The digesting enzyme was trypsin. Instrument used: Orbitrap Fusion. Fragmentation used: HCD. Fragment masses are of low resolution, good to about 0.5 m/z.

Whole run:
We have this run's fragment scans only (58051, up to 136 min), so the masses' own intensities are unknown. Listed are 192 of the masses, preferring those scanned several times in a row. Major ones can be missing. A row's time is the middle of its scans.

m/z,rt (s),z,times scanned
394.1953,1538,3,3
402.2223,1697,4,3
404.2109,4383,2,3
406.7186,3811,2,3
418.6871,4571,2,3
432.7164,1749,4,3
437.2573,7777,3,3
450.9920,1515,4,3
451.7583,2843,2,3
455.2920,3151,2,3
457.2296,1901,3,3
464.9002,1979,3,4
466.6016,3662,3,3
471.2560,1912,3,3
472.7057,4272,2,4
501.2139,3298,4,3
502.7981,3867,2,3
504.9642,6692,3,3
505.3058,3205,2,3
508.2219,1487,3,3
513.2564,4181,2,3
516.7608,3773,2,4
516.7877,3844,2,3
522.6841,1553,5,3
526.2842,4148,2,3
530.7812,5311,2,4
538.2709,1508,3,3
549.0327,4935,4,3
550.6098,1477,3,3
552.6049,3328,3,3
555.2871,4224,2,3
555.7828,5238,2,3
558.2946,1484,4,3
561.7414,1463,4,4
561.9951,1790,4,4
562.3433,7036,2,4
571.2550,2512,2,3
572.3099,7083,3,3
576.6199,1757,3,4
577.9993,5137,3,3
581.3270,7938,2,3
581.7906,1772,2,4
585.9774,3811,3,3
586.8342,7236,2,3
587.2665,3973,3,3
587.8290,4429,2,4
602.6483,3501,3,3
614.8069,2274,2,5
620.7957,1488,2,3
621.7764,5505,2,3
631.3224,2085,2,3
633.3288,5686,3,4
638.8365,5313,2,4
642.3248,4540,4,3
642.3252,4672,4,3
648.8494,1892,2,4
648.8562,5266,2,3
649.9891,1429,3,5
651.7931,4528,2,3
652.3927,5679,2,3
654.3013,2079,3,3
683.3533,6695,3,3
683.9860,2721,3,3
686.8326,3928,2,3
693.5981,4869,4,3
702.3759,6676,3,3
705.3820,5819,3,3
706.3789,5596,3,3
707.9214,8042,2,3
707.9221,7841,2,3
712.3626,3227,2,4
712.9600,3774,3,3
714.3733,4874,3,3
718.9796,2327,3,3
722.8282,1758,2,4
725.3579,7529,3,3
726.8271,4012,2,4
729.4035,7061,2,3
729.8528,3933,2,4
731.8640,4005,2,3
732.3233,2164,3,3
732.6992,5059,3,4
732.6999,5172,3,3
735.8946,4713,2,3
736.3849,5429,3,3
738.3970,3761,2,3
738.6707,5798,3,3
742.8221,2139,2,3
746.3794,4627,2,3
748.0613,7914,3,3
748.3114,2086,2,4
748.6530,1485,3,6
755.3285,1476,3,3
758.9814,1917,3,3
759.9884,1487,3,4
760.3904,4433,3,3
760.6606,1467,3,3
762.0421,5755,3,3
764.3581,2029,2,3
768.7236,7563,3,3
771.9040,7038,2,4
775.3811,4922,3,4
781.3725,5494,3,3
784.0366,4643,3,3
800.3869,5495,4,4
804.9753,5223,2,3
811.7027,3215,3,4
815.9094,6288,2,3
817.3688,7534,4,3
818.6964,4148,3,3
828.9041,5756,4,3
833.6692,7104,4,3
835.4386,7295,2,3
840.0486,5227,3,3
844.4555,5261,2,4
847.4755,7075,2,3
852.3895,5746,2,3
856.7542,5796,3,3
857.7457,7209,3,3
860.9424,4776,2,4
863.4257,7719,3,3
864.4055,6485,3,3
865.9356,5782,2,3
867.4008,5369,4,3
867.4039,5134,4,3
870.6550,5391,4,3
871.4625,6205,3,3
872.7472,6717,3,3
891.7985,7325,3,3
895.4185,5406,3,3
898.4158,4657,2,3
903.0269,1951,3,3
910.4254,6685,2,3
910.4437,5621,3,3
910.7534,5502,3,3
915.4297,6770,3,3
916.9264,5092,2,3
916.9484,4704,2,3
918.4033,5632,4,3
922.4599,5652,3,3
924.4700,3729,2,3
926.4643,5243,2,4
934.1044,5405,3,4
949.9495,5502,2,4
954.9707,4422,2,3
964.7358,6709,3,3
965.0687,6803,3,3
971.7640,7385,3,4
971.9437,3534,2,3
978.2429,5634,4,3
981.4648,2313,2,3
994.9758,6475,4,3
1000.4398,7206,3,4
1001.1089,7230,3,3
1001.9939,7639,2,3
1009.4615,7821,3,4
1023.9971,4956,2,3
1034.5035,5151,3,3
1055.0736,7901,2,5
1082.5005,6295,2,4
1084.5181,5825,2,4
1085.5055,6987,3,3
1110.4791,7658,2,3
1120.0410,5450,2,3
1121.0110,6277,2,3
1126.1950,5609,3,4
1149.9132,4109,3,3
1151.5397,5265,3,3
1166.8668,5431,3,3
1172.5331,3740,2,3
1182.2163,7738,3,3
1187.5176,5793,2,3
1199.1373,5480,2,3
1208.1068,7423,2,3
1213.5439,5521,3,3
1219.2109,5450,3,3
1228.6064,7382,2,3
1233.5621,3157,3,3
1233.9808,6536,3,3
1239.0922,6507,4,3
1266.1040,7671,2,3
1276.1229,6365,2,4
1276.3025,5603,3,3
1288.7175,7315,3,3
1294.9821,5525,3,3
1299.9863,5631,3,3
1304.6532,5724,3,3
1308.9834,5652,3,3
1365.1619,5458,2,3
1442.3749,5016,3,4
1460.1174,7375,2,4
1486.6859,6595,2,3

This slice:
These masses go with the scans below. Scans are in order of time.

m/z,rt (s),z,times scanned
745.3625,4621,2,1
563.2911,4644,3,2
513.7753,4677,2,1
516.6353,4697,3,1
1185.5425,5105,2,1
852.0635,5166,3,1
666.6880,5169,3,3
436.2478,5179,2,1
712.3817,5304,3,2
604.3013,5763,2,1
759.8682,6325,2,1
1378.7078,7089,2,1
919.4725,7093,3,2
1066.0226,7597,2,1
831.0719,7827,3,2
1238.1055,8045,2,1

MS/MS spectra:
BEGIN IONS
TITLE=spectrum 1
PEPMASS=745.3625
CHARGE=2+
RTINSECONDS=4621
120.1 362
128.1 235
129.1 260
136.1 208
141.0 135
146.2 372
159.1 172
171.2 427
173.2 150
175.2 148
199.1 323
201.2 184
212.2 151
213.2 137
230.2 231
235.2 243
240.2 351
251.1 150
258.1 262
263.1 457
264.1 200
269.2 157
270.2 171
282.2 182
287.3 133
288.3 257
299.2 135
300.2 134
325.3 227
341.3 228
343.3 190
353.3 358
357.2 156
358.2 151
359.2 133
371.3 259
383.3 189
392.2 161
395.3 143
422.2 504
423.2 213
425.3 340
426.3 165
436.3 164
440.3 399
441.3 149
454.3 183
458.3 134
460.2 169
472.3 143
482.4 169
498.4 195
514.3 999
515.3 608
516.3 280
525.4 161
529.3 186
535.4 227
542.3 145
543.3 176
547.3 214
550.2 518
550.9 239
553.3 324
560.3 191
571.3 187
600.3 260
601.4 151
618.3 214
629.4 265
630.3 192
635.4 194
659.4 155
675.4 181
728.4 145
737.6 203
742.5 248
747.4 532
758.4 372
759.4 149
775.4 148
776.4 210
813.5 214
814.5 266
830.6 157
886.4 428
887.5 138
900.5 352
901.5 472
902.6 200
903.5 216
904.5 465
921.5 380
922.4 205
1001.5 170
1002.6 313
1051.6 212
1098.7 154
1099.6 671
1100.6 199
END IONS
Annotated peaks: 175.2 y1 +R | 288.3 y2 +L | 514.3 y4 +PE | 629.4 y5 +D | 742.5 y6 +L | 813.5 y7 +A | 900.5 y8 +S | 1001.5 y9 +T | 1098.7 y10 +P | 550.2 y10 2+ | 263.1 b2 +FD | 392.2 b3 +E | 270.2 y2-H2O | 235.2 a2
Peptide candidates: {"FDEPTSALDPELR": "high, 99%"}

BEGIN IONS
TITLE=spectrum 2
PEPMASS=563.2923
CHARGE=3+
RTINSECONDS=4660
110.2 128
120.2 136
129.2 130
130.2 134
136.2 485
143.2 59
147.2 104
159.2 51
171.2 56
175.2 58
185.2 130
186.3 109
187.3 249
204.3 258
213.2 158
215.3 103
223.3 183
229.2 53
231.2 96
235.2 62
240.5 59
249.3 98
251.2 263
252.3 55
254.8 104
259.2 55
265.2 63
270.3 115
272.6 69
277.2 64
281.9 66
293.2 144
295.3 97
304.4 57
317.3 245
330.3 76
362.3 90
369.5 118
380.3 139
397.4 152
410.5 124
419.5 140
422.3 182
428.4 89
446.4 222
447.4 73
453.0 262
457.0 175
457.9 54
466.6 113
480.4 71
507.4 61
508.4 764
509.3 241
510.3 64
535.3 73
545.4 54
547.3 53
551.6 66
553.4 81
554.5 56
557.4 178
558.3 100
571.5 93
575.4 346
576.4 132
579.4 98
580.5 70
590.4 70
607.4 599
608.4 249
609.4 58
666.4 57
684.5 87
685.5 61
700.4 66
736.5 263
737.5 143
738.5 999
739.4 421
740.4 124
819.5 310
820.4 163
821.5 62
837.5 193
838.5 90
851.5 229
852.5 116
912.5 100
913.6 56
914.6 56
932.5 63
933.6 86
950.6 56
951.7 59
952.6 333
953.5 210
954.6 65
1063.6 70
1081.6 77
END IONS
Annotated peaks: 147.2 y1 +K | 204.3 y2 +G | 317.3 y3 +L | 159.2 y3 2+ | 446.4 y4 +E | 575.4 y5 +E | 738.5 y6 +Y | 851.5 y7 +L | 952.6 y8 +T | 1081.6 y9 +E | 251.2 b2 +HI | 380.3 b3 +E | 508.4 b4 +Q | 254.8 b4 2+ | 607.4 b5 +V | 304.4 b5 2+ | 736.5 b6 +E | 837.5 b7 +T | 419.5 b7 2+ | 950.6 b8 +L | 129.2 y1-H2O | 130.2 y1-NH3 | 1063.6 y9-H2O | 362.3 b3-H2O | 590.4 b5-NH3 | 819.5 b7-H2O | 410.5 b7-H2O 2+ | 932.5 b8-H2O | 223.3 a2 | 480.4 a4 | 579.4 a5 | 110.2 imm(H) | 136.2 imm(Y) | 447.4 y4 isotope | 509.3 b4 isotope | 576.4 y5 isotope | 608.4 b5 isotope | 737.5 b6 isotope | 739.4 y6 isotope | 820.4 b7-H2O isotope | 838.5 b7 isotope | 852.5 y7 isotope | 953.5 y8 isotope
Peptide candidates: {"HIEQVETLYEELGK": "high, 99%"}

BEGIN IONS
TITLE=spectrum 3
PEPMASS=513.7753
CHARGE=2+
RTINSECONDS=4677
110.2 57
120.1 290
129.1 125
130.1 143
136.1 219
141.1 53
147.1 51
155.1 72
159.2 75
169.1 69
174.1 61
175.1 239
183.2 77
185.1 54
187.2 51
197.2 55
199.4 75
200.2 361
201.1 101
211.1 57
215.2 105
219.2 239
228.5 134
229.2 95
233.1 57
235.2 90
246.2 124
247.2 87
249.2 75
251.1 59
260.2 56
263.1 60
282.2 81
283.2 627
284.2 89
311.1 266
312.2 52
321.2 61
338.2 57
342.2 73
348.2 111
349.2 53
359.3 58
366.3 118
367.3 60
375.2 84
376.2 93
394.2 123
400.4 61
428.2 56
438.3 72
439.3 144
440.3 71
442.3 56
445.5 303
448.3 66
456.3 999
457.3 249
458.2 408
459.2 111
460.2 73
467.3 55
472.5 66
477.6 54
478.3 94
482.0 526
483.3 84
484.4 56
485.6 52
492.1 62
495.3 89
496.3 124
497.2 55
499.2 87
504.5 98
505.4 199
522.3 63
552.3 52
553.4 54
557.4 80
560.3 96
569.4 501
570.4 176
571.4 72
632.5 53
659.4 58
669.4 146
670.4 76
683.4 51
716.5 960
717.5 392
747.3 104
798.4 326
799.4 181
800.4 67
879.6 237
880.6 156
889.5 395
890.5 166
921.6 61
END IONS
Annotated peaks: 175.1 y1 +R | 359.3 y3 +AI | 456.3 y4 +P | 569.4 y5 +L | 716.5 y6 +F | 879.6 y7 +Y | 311.1 b2 +M(ox)Y | 458.2 b3 +F | 342.2 y3-NH3 | 438.3 y4-H2O | 439.3 y4-NH3 | 283.2 a2 | 136.1 imm(Y) | 457.3 y4 isotope | 459.2 b3 isotope | 570.4 y5 isotope | 717.5 y6 isotope | 880.6 y7 isotope
Peptide candidates: {"M(ox)YFLPAIR": "high, 99%"}

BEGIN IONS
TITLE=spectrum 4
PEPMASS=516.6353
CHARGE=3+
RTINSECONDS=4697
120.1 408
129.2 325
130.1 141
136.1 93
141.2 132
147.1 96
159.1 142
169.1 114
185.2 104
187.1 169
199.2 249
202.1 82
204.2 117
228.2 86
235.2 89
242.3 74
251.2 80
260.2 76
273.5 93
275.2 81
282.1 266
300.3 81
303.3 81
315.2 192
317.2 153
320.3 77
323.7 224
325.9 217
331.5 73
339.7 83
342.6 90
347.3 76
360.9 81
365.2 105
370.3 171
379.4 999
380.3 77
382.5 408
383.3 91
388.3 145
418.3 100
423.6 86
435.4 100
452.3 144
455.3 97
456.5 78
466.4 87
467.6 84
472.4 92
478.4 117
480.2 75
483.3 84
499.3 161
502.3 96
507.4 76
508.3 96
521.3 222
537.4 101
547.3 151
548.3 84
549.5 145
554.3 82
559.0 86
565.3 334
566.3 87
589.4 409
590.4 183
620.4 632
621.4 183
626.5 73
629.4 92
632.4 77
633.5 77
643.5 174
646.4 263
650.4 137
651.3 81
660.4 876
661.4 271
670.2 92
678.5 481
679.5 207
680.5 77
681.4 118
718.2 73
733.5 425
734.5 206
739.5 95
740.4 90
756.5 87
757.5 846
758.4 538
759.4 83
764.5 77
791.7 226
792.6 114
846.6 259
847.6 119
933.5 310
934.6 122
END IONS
Annotated peaks: 147.1 y1 +K | 204.2 y2 +G | 275.2 y3 +A | 388.3 y4 +L | 502.3 y5 +N | 589.4 y6 +S | 660.4 y7 +A | 757.5 y8 +P | 379.4 y8 2+ | 718.2 y14 2+ | 228.2 b2 +LN | 478.4 b4 +LH | 565.3 b5 +S | 678.5 b6 +L | 339.7 b6 2+ | 480.2 b9 2+ +LPA | 129.2 y1-H2O | 187.1 y2-NH3 | 547.3 b5-H2O | 370.3 y4-H2O or y8-H2O 2+ | 566.3 b5 isotope | 590.4 y6 isotope | 679.5 b6 isotope | 758.4 y8 isotope
Peptide candidates: {"LNLHSLLPASNLAGK": "high, 99%"}

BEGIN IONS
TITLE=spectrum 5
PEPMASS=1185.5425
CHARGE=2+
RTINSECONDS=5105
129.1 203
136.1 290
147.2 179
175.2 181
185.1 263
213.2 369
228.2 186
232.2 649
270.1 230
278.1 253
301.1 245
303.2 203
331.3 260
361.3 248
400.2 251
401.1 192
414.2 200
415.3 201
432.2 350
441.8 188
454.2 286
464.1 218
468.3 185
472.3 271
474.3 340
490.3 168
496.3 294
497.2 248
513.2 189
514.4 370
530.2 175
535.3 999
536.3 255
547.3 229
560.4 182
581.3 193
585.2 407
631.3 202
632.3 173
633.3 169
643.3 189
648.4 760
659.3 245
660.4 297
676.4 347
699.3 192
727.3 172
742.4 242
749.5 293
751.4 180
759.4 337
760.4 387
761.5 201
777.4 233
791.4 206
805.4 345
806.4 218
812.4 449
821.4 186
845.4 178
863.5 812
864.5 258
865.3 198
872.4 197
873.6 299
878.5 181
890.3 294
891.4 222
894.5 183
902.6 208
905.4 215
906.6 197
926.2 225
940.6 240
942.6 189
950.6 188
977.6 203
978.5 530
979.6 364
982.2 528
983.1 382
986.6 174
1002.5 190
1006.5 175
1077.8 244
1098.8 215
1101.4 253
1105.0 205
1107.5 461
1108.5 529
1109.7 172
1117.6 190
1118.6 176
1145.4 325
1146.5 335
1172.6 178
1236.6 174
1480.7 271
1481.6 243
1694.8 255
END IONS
Annotated peaks: 175.2 y1 +R | 232.2 y2 +G | 331.3 y3 +V | 432.2 y4 +T | 535.3 y5 +C | 648.4 y6 +I | 863.5 y8 +SQ | 978.5 y9 +D | 1107.5 y10 +E | 1236.6 y11 +E | 1480.7 y13 +ED | 1694.8 y15 +TL | 986.6 y17 2+ +NY | 213.2 b2 +VL | 270.1 b3 +G | 513.2 b5 +EN | 777.4 b7 +YT | 415.3 y4-NH3 | 631.3 y6-NH3 | 496.3 b5-NH3 | 659.3 b6-NH3 | 759.4 b7-H2O | 760.4 b7-NH3 | 872.4 b8-H2O | 1002.5 b9-NH3 | 1117.6 b10-NH3 | 185.1 a2 | 676.4 b6 or y12 2+ | 136.1 imm(Y) | 536.3 y5 isotope | 761.5 b7-NH3 isotope | 864.5 y8 isotope | 979.6 y9 isotope | 1481.6 y13 isotope
Peptide candidates: {"VLGENYTLEDEEDSQICTVGR": "fairly high, 90%"}

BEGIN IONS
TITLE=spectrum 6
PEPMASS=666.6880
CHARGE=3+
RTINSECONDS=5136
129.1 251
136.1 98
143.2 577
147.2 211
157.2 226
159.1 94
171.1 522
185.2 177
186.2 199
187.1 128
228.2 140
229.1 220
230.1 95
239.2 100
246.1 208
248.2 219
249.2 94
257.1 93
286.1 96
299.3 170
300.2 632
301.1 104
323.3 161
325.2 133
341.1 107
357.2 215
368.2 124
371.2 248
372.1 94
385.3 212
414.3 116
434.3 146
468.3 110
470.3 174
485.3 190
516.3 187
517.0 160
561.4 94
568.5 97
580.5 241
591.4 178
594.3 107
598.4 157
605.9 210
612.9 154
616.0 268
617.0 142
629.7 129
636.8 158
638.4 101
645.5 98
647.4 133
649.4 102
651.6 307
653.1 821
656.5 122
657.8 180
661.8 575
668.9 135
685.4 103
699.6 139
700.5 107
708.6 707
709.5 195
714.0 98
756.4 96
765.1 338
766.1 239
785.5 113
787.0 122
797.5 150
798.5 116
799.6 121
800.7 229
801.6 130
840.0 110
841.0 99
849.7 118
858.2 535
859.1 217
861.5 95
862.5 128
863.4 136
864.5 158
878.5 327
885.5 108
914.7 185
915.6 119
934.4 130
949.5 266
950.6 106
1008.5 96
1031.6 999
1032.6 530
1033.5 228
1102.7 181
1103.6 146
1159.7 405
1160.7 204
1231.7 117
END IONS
Annotated peaks: 147.2 y1 +K | 248.2 y2 +T | 434.3 y4 +SV | 797.5 y7 +CFL | 934.4 y8 +H | 1031.6 y9 +P | 1102.7 y10 +A | 1159.7 y11 +G | 580.5 y11 2+ | 616.0 y12 2+ +A | 651.6 y13 2+ +A | 708.6 y14 2+ +N | 765.1 y15 2+ +I | 800.7 y16 2+ +A | 858.2 y17 2+ +D | 914.7 y18 2+ +I | 171.1 b2 +VA | 470.3 b5 +IDA | 653.1 b14 2+ | 129.1 y1-H2O | 878.5 b10-H2O | 143.2 a2 | 1032.6 y9 isotope | 1103.6 y10 isotope | 1160.7 y11 isotope
Peptide candidates: {"VAIDAINAAGAPHCFLSVTK": "fairly high, 90%"}

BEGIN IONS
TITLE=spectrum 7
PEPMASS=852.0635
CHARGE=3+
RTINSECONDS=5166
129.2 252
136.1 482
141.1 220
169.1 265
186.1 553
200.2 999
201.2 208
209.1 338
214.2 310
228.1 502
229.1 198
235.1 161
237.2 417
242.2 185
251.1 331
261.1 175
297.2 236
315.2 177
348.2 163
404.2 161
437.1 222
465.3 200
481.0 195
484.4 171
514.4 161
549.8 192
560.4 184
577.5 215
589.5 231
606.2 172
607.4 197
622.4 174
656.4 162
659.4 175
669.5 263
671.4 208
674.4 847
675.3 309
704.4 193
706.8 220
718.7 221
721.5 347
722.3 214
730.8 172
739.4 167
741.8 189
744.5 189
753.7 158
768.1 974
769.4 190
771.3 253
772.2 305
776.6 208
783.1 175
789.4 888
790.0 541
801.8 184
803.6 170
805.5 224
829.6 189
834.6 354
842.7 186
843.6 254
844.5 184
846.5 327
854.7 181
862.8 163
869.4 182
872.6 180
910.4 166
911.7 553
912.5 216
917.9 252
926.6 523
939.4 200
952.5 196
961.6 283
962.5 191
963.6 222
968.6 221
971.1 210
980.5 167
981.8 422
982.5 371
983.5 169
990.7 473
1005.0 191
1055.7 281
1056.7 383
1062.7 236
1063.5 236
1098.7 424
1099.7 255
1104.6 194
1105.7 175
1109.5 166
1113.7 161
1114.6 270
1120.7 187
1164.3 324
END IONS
Annotated peaks: 577.5 y5 | 674.4 y6 +P | 803.6 y7 +E | 961.6 y9 +GT | 1098.7 y10 +H | 771.3 y14 2+ | 926.6 y16 2+ +FY | 990.7 y17 2+ +Q | 1120.7 y19 2+ +EM | 1164.3 y20 2+ +S | 228.1 b2 +NL | 315.2 b3 +S | 214.2 y2-H2O | 656.4 y6-H2O | 297.2 b3-H2O | 200.2 a2 | 671.4 y12 2+ or b11 2+ | 846.5 precursor-H2O 3+ | 136.1 imm(Y) | 675.3 y6 isotope | 962.5 y9 isotope | 1099.7 y10 isotope
Peptide candidates: {"NLSEMQFYVTQN(deam)HGTEPPFTGR": "fairly high, 85%", "NLSEMQFYVTQ(deam)NHGTEPPFTGR": "very low, 10%"}

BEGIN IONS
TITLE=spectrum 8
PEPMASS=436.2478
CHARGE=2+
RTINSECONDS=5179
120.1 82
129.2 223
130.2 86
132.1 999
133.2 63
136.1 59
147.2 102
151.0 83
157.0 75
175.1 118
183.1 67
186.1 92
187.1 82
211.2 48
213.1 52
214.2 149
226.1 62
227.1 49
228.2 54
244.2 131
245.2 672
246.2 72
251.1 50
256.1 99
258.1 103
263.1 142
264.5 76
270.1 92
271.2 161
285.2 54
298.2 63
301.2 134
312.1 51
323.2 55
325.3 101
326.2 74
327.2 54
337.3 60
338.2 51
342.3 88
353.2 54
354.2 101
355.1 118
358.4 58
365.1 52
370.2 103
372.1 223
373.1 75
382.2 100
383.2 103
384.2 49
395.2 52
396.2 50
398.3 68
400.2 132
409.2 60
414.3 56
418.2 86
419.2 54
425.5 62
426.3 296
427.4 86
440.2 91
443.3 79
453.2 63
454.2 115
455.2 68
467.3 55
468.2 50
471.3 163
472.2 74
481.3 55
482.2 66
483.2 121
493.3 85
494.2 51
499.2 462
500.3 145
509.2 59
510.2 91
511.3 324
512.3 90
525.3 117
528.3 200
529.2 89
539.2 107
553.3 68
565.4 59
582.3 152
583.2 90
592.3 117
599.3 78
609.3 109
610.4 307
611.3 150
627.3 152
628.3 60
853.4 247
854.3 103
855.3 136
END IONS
Annotated peaks: 132.1 y1 +L | 245.2 y2 +L | 129.2 b2 +AG | 258.1 b3 +E | 372.1 b4 +N | 471.3 b5 +V | 528.3 b6 +G | 627.3 b7 +V | 354.2 b4-H2O | 355.1 b4-NH3 | 453.2 b5-H2O | 454.2 b5-NH3 | 510.2 b6-H2O | 511.3 b6-NH3 | 609.3 b7-H2O | 610.4 b7-NH3 | 599.3 a7 | 373.1 b4 isotope | 512.3 b6-NH3 isotope | 529.2 b6 isotope | 611.3 b7-NH3 isotope | 628.3 b7 isotope
Peptide candidates: {"AGENVGVLL": "high, 99%"}

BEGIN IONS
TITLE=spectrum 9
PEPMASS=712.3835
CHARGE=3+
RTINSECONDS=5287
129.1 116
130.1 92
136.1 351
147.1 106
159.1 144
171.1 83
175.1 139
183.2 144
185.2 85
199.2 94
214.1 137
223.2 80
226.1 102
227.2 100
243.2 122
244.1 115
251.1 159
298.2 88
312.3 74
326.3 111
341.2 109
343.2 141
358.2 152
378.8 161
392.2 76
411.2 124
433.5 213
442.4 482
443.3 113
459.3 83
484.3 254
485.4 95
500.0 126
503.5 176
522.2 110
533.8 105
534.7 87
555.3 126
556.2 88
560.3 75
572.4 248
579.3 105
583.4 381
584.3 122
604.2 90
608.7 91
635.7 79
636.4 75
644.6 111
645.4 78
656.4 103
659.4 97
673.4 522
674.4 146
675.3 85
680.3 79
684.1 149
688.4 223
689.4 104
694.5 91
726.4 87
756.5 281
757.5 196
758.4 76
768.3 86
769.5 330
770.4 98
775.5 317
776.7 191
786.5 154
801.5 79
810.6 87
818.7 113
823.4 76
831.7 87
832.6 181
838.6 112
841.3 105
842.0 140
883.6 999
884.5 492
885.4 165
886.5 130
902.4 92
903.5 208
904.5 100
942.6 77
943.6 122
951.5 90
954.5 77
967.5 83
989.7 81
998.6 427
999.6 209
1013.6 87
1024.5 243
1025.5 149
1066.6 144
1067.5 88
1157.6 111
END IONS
Annotated peaks: 175.1 y1 +R | 459.3 y4 +NAV | 572.4 y5 +L | 673.4 y6 +T | 786.5 y7 +L | 883.6 y8 +P | 442.4 y8 2+ | 998.6 y9 +D | 500.0 y9 2+ | 635.7 y12 2+ +TGI | 684.1 y13 2+ +P | 769.5 b7 | 967.5 b9 +PT | 484.3 b9 2+ | 1024.5 b10 +G | 560.3 b11-H2O 2+ | 159.1 a2 | 656.4 b6 or y6-NH3 | 674.4 y6 isotope | 770.4 b7 isotope | 884.5 y8 isotope | 999.6 y9 isotope | 1025.5 b10 isotope
Peptide candidates: {"GEPKDELPTGIDPLTLNAVR": "high, 99%"}

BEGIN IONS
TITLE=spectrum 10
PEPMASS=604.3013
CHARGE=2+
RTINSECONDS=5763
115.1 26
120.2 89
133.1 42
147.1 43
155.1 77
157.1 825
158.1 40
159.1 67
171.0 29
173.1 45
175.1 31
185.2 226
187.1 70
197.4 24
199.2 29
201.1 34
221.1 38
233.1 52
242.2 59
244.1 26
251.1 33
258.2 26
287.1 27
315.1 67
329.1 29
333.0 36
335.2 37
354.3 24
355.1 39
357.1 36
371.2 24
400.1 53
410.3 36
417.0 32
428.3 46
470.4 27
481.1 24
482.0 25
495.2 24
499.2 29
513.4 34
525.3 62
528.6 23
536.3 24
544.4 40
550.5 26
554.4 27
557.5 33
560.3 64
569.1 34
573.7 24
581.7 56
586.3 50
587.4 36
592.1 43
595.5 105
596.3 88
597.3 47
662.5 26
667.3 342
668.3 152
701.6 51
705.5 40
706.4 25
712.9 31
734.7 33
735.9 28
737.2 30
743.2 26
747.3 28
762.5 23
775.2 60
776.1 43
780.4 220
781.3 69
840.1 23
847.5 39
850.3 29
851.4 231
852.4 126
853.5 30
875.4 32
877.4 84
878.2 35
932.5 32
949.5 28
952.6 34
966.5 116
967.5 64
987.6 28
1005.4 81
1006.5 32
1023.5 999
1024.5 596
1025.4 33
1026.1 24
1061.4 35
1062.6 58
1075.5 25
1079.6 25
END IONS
Annotated peaks: 147.1 y2 +GA | 355.1 y4 +GE(na) | 525.3 y6 +GL | 596.3 y7 +A | 667.3 y8 +A | 780.4 y9 +I | 851.4 y10 +A | 966.5 y11 +D | 1023.5 y12 +G | 185.2 b2 +AI | 242.2 b3 +G | 428.3 b5 +DA | 762.5 y9-H2O | 1005.4 y12-H2O | 410.3 b5-H2O | 157.1 a2 | 513.4 a6 | 595.5 precursor-H2O 2+ | 668.3 y8 isotope | 781.3 y9 isotope | 852.4 y10 isotope | 967.5 y11 isotope | 1006.5 y12-H2O isotope | 1024.5 y12 isotope
Peptide candidates: {"AIGDAIAAGLGEGA with a sodium ion in place of a proton (+21.982 Da); the site is not settled": "fairly high, 90%"}

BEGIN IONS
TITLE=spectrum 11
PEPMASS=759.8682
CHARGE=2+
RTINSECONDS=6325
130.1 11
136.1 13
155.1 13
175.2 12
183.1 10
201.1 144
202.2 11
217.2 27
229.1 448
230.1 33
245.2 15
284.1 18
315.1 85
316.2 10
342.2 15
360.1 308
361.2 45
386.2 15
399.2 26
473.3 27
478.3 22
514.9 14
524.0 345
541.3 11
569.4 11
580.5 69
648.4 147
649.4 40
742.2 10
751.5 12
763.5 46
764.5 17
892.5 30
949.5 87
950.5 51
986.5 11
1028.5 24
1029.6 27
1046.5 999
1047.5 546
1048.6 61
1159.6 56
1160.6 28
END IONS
Annotated peaks: 175.2 y1 +R | 478.3 y4 +SIC | 648.4 y6 +GL | 763.5 y7 +D | 892.5 y8 +E | 949.5 y9 +G | 1046.5 y10 +P | 524.0 y10 2+ | 1159.6 y11 +L | 580.5 y11 2+ | 229.1 b2 +DL | 360.1 b3 +M | 473.3 b4 +L | 1028.5 y10-H2O | 1029.6 y10-NH3 | 342.2 b3-H2O | 201.1 a2 | 361.2 b3 isotope | 649.4 y6 isotope | 764.5 y7 isotope | 950.5 y9 isotope | 1047.5 y10 isotope | 1160.6 y11 isotope
Peptide candidates: {"DLMLPGEDGLSICR": "fairly high, 90%"}

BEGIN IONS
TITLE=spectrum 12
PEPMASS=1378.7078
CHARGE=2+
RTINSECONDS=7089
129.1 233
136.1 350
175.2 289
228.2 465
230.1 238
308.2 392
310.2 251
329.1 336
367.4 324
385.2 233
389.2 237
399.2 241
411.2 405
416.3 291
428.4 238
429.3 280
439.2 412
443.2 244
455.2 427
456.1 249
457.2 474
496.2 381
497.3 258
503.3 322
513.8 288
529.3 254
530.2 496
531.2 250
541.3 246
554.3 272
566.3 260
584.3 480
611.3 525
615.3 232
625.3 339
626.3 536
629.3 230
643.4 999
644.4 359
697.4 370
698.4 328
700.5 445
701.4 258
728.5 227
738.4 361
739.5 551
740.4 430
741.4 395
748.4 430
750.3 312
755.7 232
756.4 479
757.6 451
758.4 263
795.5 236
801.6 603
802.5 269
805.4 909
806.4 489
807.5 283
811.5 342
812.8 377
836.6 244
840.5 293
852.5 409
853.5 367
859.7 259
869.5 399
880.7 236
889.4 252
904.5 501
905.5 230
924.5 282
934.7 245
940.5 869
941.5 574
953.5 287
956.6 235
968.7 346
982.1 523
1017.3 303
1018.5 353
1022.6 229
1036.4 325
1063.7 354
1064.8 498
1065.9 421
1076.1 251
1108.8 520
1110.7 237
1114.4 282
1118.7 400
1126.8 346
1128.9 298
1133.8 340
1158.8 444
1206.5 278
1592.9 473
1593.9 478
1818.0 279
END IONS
Annotated peaks: 175.2 y1 +R | 389.2 y3 +LT | 700.5 y6 +PLT | 801.6 y7 +T | 1063.7 y9 +FD | 308.2 b3 +IGH | 455.2 b4 +F | 584.3 b5 +E | 697.4 b6 +L | 811.5 b7 +N | 940.5 b8 +E | 566.3 b5-H2O | 701.4 y6 isotope | 802.5 y7 isotope | 941.5 b8 isotope
Peptide candidates: {"IGHFELNEPAAQISWFDTPLTLTR": "fairly high, 90%"}

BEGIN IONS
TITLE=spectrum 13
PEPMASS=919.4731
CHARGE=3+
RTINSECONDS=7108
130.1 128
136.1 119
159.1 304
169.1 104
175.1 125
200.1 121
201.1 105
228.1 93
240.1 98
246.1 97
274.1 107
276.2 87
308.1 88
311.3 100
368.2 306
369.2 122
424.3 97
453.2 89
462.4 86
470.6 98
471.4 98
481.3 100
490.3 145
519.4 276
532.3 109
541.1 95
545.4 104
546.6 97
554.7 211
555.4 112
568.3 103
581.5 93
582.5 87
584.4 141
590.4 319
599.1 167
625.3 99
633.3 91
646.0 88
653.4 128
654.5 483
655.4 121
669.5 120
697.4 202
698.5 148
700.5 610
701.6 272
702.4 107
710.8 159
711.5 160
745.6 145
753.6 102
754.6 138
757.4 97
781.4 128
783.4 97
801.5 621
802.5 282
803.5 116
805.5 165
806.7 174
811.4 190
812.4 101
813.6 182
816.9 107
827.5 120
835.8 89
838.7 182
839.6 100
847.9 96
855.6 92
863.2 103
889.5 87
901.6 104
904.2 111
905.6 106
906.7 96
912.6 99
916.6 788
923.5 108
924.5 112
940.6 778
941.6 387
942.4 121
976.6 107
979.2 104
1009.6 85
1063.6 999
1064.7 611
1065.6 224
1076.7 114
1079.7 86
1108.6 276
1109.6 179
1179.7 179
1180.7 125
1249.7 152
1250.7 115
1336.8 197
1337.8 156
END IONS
Same neutral mass as scan 12, at another charge and at about the same time. Shared peaks include scan 12's b5, b6, b7, b8, y1, y6, y7 and y9.
Annotated peaks: 175.1 y1 +R | 276.2 y2 +T | 490.3 y4 +TL | 700.5 y6 +PL | 801.5 y7 +T | 916.6 y8 +D | 1063.6 y9 +F | 1249.7 y10 +W | 1336.8 y11 +S | 308.1 b3 +IGH | 228.1 b4 2+ +F | 584.4 b5 +E | 697.4 b6 +L | 811.4 b7 +N | 940.6 b8 +E | 519.4 b9 2+ +P | 1108.6 b10 +A | 1179.7 b11 +A | 590.4 b11 2+ | 654.5 b12 2+ +Q | 754.6 b14 2+ +IS | 923.5 b8-NH3 | 1009.6 a9 | 159.1 imm(W) | 701.6 y6 isotope | 802.5 y7 isotope | 812.4 b7 isotope | 941.6 b8 isotope | 1064.7 y9 isotope | 1109.6 b10 isotope | 1180.7 b11 isotope | 1250.7 y10 isotope | 1337.8 y11 isotope
Peptide candidates: {"IGHFELNEPAAQISWFDTPLTLTR": "high, 99%"}

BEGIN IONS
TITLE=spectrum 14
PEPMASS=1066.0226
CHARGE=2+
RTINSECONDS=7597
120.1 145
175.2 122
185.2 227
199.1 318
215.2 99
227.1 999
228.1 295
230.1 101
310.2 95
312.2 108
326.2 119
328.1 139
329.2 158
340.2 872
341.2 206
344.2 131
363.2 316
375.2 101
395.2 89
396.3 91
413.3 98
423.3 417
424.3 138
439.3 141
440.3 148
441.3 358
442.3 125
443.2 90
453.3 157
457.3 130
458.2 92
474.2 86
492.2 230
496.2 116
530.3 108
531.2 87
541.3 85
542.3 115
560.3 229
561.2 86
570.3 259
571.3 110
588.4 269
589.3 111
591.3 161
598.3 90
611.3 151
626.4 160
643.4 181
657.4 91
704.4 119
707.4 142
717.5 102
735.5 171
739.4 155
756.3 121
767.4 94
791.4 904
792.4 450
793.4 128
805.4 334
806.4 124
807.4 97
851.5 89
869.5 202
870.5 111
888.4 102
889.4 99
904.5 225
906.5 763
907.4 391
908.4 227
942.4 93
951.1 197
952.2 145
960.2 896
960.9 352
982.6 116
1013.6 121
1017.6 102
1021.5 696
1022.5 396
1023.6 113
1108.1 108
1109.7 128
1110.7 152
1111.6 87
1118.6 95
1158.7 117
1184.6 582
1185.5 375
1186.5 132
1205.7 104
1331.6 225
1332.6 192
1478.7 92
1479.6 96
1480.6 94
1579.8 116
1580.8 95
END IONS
Annotated peaks: 175.2 y1 +R | 363.2 y3 +GM | 492.2 y4 +E | 591.3 y5 +V | 704.4 y6 +L | 791.4 y7 +S | 906.5 y8 +N(deam) | 1021.5 y9 +D | 1184.6 y10 +Y | 1331.6 y11 +F | 1478.7 y12 +F | 1579.8 y13 +T | 960.2 y16 2+ +PEL | 310.2 b3 +IVP | 439.3 b4 +E | 1110.7 b9 | 474.2 y4-H2O | 888.4 y8-H2O | 185.2 a2 | 120.1 imm(F) | 792.4 y7 isotope | 907.4 y8 isotope | 1022.5 y9 isotope | 1111.6 b9 isotope | 1185.5 y10 isotope | 1332.6 y11 isotope | 1479.6 y12 isotope | 1580.8 y13 isotope
Peptide candidates: {"IVPELTFFYDN(deam)SLVEGMR": "high, 98%"}

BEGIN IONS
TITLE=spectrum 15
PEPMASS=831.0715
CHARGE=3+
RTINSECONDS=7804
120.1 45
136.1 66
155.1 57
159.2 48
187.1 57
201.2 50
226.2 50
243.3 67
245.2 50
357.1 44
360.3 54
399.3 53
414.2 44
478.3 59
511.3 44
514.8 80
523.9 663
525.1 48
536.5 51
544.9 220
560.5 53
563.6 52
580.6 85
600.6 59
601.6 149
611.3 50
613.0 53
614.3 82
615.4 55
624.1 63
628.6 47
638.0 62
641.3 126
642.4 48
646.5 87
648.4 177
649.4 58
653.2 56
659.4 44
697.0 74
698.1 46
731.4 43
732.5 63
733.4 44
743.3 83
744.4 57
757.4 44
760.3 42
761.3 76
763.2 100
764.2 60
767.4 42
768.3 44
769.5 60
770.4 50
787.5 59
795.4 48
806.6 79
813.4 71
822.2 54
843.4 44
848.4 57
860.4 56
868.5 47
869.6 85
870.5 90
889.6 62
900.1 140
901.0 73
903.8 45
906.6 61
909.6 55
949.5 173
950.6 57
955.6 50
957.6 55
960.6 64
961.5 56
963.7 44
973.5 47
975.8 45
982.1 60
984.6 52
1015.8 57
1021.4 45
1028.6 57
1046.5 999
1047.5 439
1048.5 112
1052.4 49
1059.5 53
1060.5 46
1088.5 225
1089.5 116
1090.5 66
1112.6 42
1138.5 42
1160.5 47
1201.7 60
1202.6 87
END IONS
Relative to scan 11, the neutral mass is about 972.47 Da heavier. Recurring here: that scan's y4, y6, y9, y10, y10 2+ and y11 2+. Shifted by that mass: that scan's b2 to 1201.7 (b10 here).
Annotated peaks: 478.3 y4 | 648.4 y6 +GL | 949.5 y9 +GED | 1046.5 y10 +P | 523.9 y10 2+ | 580.6 y11 2+ +L | 614.3 b5 | 761.3 b6 +M[+15.9949] | 860.4 b7 +V | 973.5 b8 +L | 1088.5 b9 +D | 544.9 b9 2+ | 1201.7 b10 +L | 601.6 b10 2+ | 743.3 b6-H2O | 763.2 b13-H2O 2+ or y7 | 120.1 imm(F) | 649.4 y6 isotope | 950.6 y9 isotope | 1047.5 y10 isotope | 1089.5 b9 isotope
Peptide candidates: {"ESFHLM[+15.9949]VLDLMLPGEDGLSICR": "fairly high, 90%"}

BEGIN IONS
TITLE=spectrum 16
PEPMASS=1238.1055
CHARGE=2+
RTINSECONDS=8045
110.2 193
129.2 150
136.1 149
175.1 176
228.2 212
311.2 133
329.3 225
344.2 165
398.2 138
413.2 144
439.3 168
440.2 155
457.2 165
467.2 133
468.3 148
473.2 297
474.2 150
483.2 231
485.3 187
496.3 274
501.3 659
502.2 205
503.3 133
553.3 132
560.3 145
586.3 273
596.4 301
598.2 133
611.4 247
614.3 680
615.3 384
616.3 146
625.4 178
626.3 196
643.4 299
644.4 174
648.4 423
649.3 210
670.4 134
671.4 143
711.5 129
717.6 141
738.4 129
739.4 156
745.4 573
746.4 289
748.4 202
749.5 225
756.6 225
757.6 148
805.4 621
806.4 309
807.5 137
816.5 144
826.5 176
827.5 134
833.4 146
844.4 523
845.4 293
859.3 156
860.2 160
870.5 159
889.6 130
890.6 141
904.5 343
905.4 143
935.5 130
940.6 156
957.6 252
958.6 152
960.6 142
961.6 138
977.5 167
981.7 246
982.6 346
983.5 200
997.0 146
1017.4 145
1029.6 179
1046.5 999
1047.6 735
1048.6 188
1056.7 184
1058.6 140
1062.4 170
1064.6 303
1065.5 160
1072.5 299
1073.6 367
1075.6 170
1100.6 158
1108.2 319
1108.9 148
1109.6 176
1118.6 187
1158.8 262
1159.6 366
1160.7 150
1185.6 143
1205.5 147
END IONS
Against scan 15, this peptide measures about 16.00 Da lighter. Recurring here: scan 15's b5, y6 and y10. Moved by the same mass: scan 15's b6 to 745.4, b7 to 844.4, b8 to 957.6, b9 to 1072.5, b10 to 1185.6.
Annotated peaks: 175.1 y1 +R | 648.4 y6 | 1046.5 y10 | 1159.6 y11 +L | 1056.7 y19 2+ | 501.3 b4 | 614.3 b5 +L | 745.4 b6 +M | 844.4 b7 +V | 957.6 b8 +L | 1072.5 b9 +D | 1185.6 b10 +L | 483.2 b4-H2O | 596.4 b5-H2O | 826.5 b7-H2O | 473.2 a4 | 586.3 a5 | 816.5 y15 2+ or a7 | 110.2 imm(H) | 502.2 b4 isotope | 649.3 y6 isotope | 845.4 b7 isotope | 958.6 b8 isotope | 1047.6 y10 isotope | 1160.7 y11 isotope
Peptide candidates: {"ESFHLMVLDLMLPGEDGLSICR": "fairly high, 90%"}

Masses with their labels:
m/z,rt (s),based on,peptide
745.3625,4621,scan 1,FDEPTSALDPELR
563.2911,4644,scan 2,HIEQVETLYEELGK
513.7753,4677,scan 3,M(ox)YFLPAIR
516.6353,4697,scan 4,LNLHSLLPASNLAGK
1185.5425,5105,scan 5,VLGENYTLEDEEDSQICTVGR
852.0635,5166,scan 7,NLSEMQFYVTQN(deam)HGTEPPFTGR (site uncertain)
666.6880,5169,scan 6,VAIDAINAAGAPHCFLSVTK
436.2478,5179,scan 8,AGENVGVLL
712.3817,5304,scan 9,GEPKDELPTGIDPLTLNAVR
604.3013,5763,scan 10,"AIGDAIAAGLGEGA, carrying a sodium ion in place of a proton (+21.982 Da) at an undetermined site"
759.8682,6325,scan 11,DLMLPGEDGLSICR
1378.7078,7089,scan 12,IGHFELNEPAAQISWFDTPLTLTR
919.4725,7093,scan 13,IGHFELNEPAAQISWFDTPLTLTR
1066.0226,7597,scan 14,IVPELTFFYDN(deam)SLVEGMR
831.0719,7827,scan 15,ESFHLM[+15.9949]VLDLMLPGEDGLSICR
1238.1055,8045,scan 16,ESFHLMVLDLMLPGEDGLSICR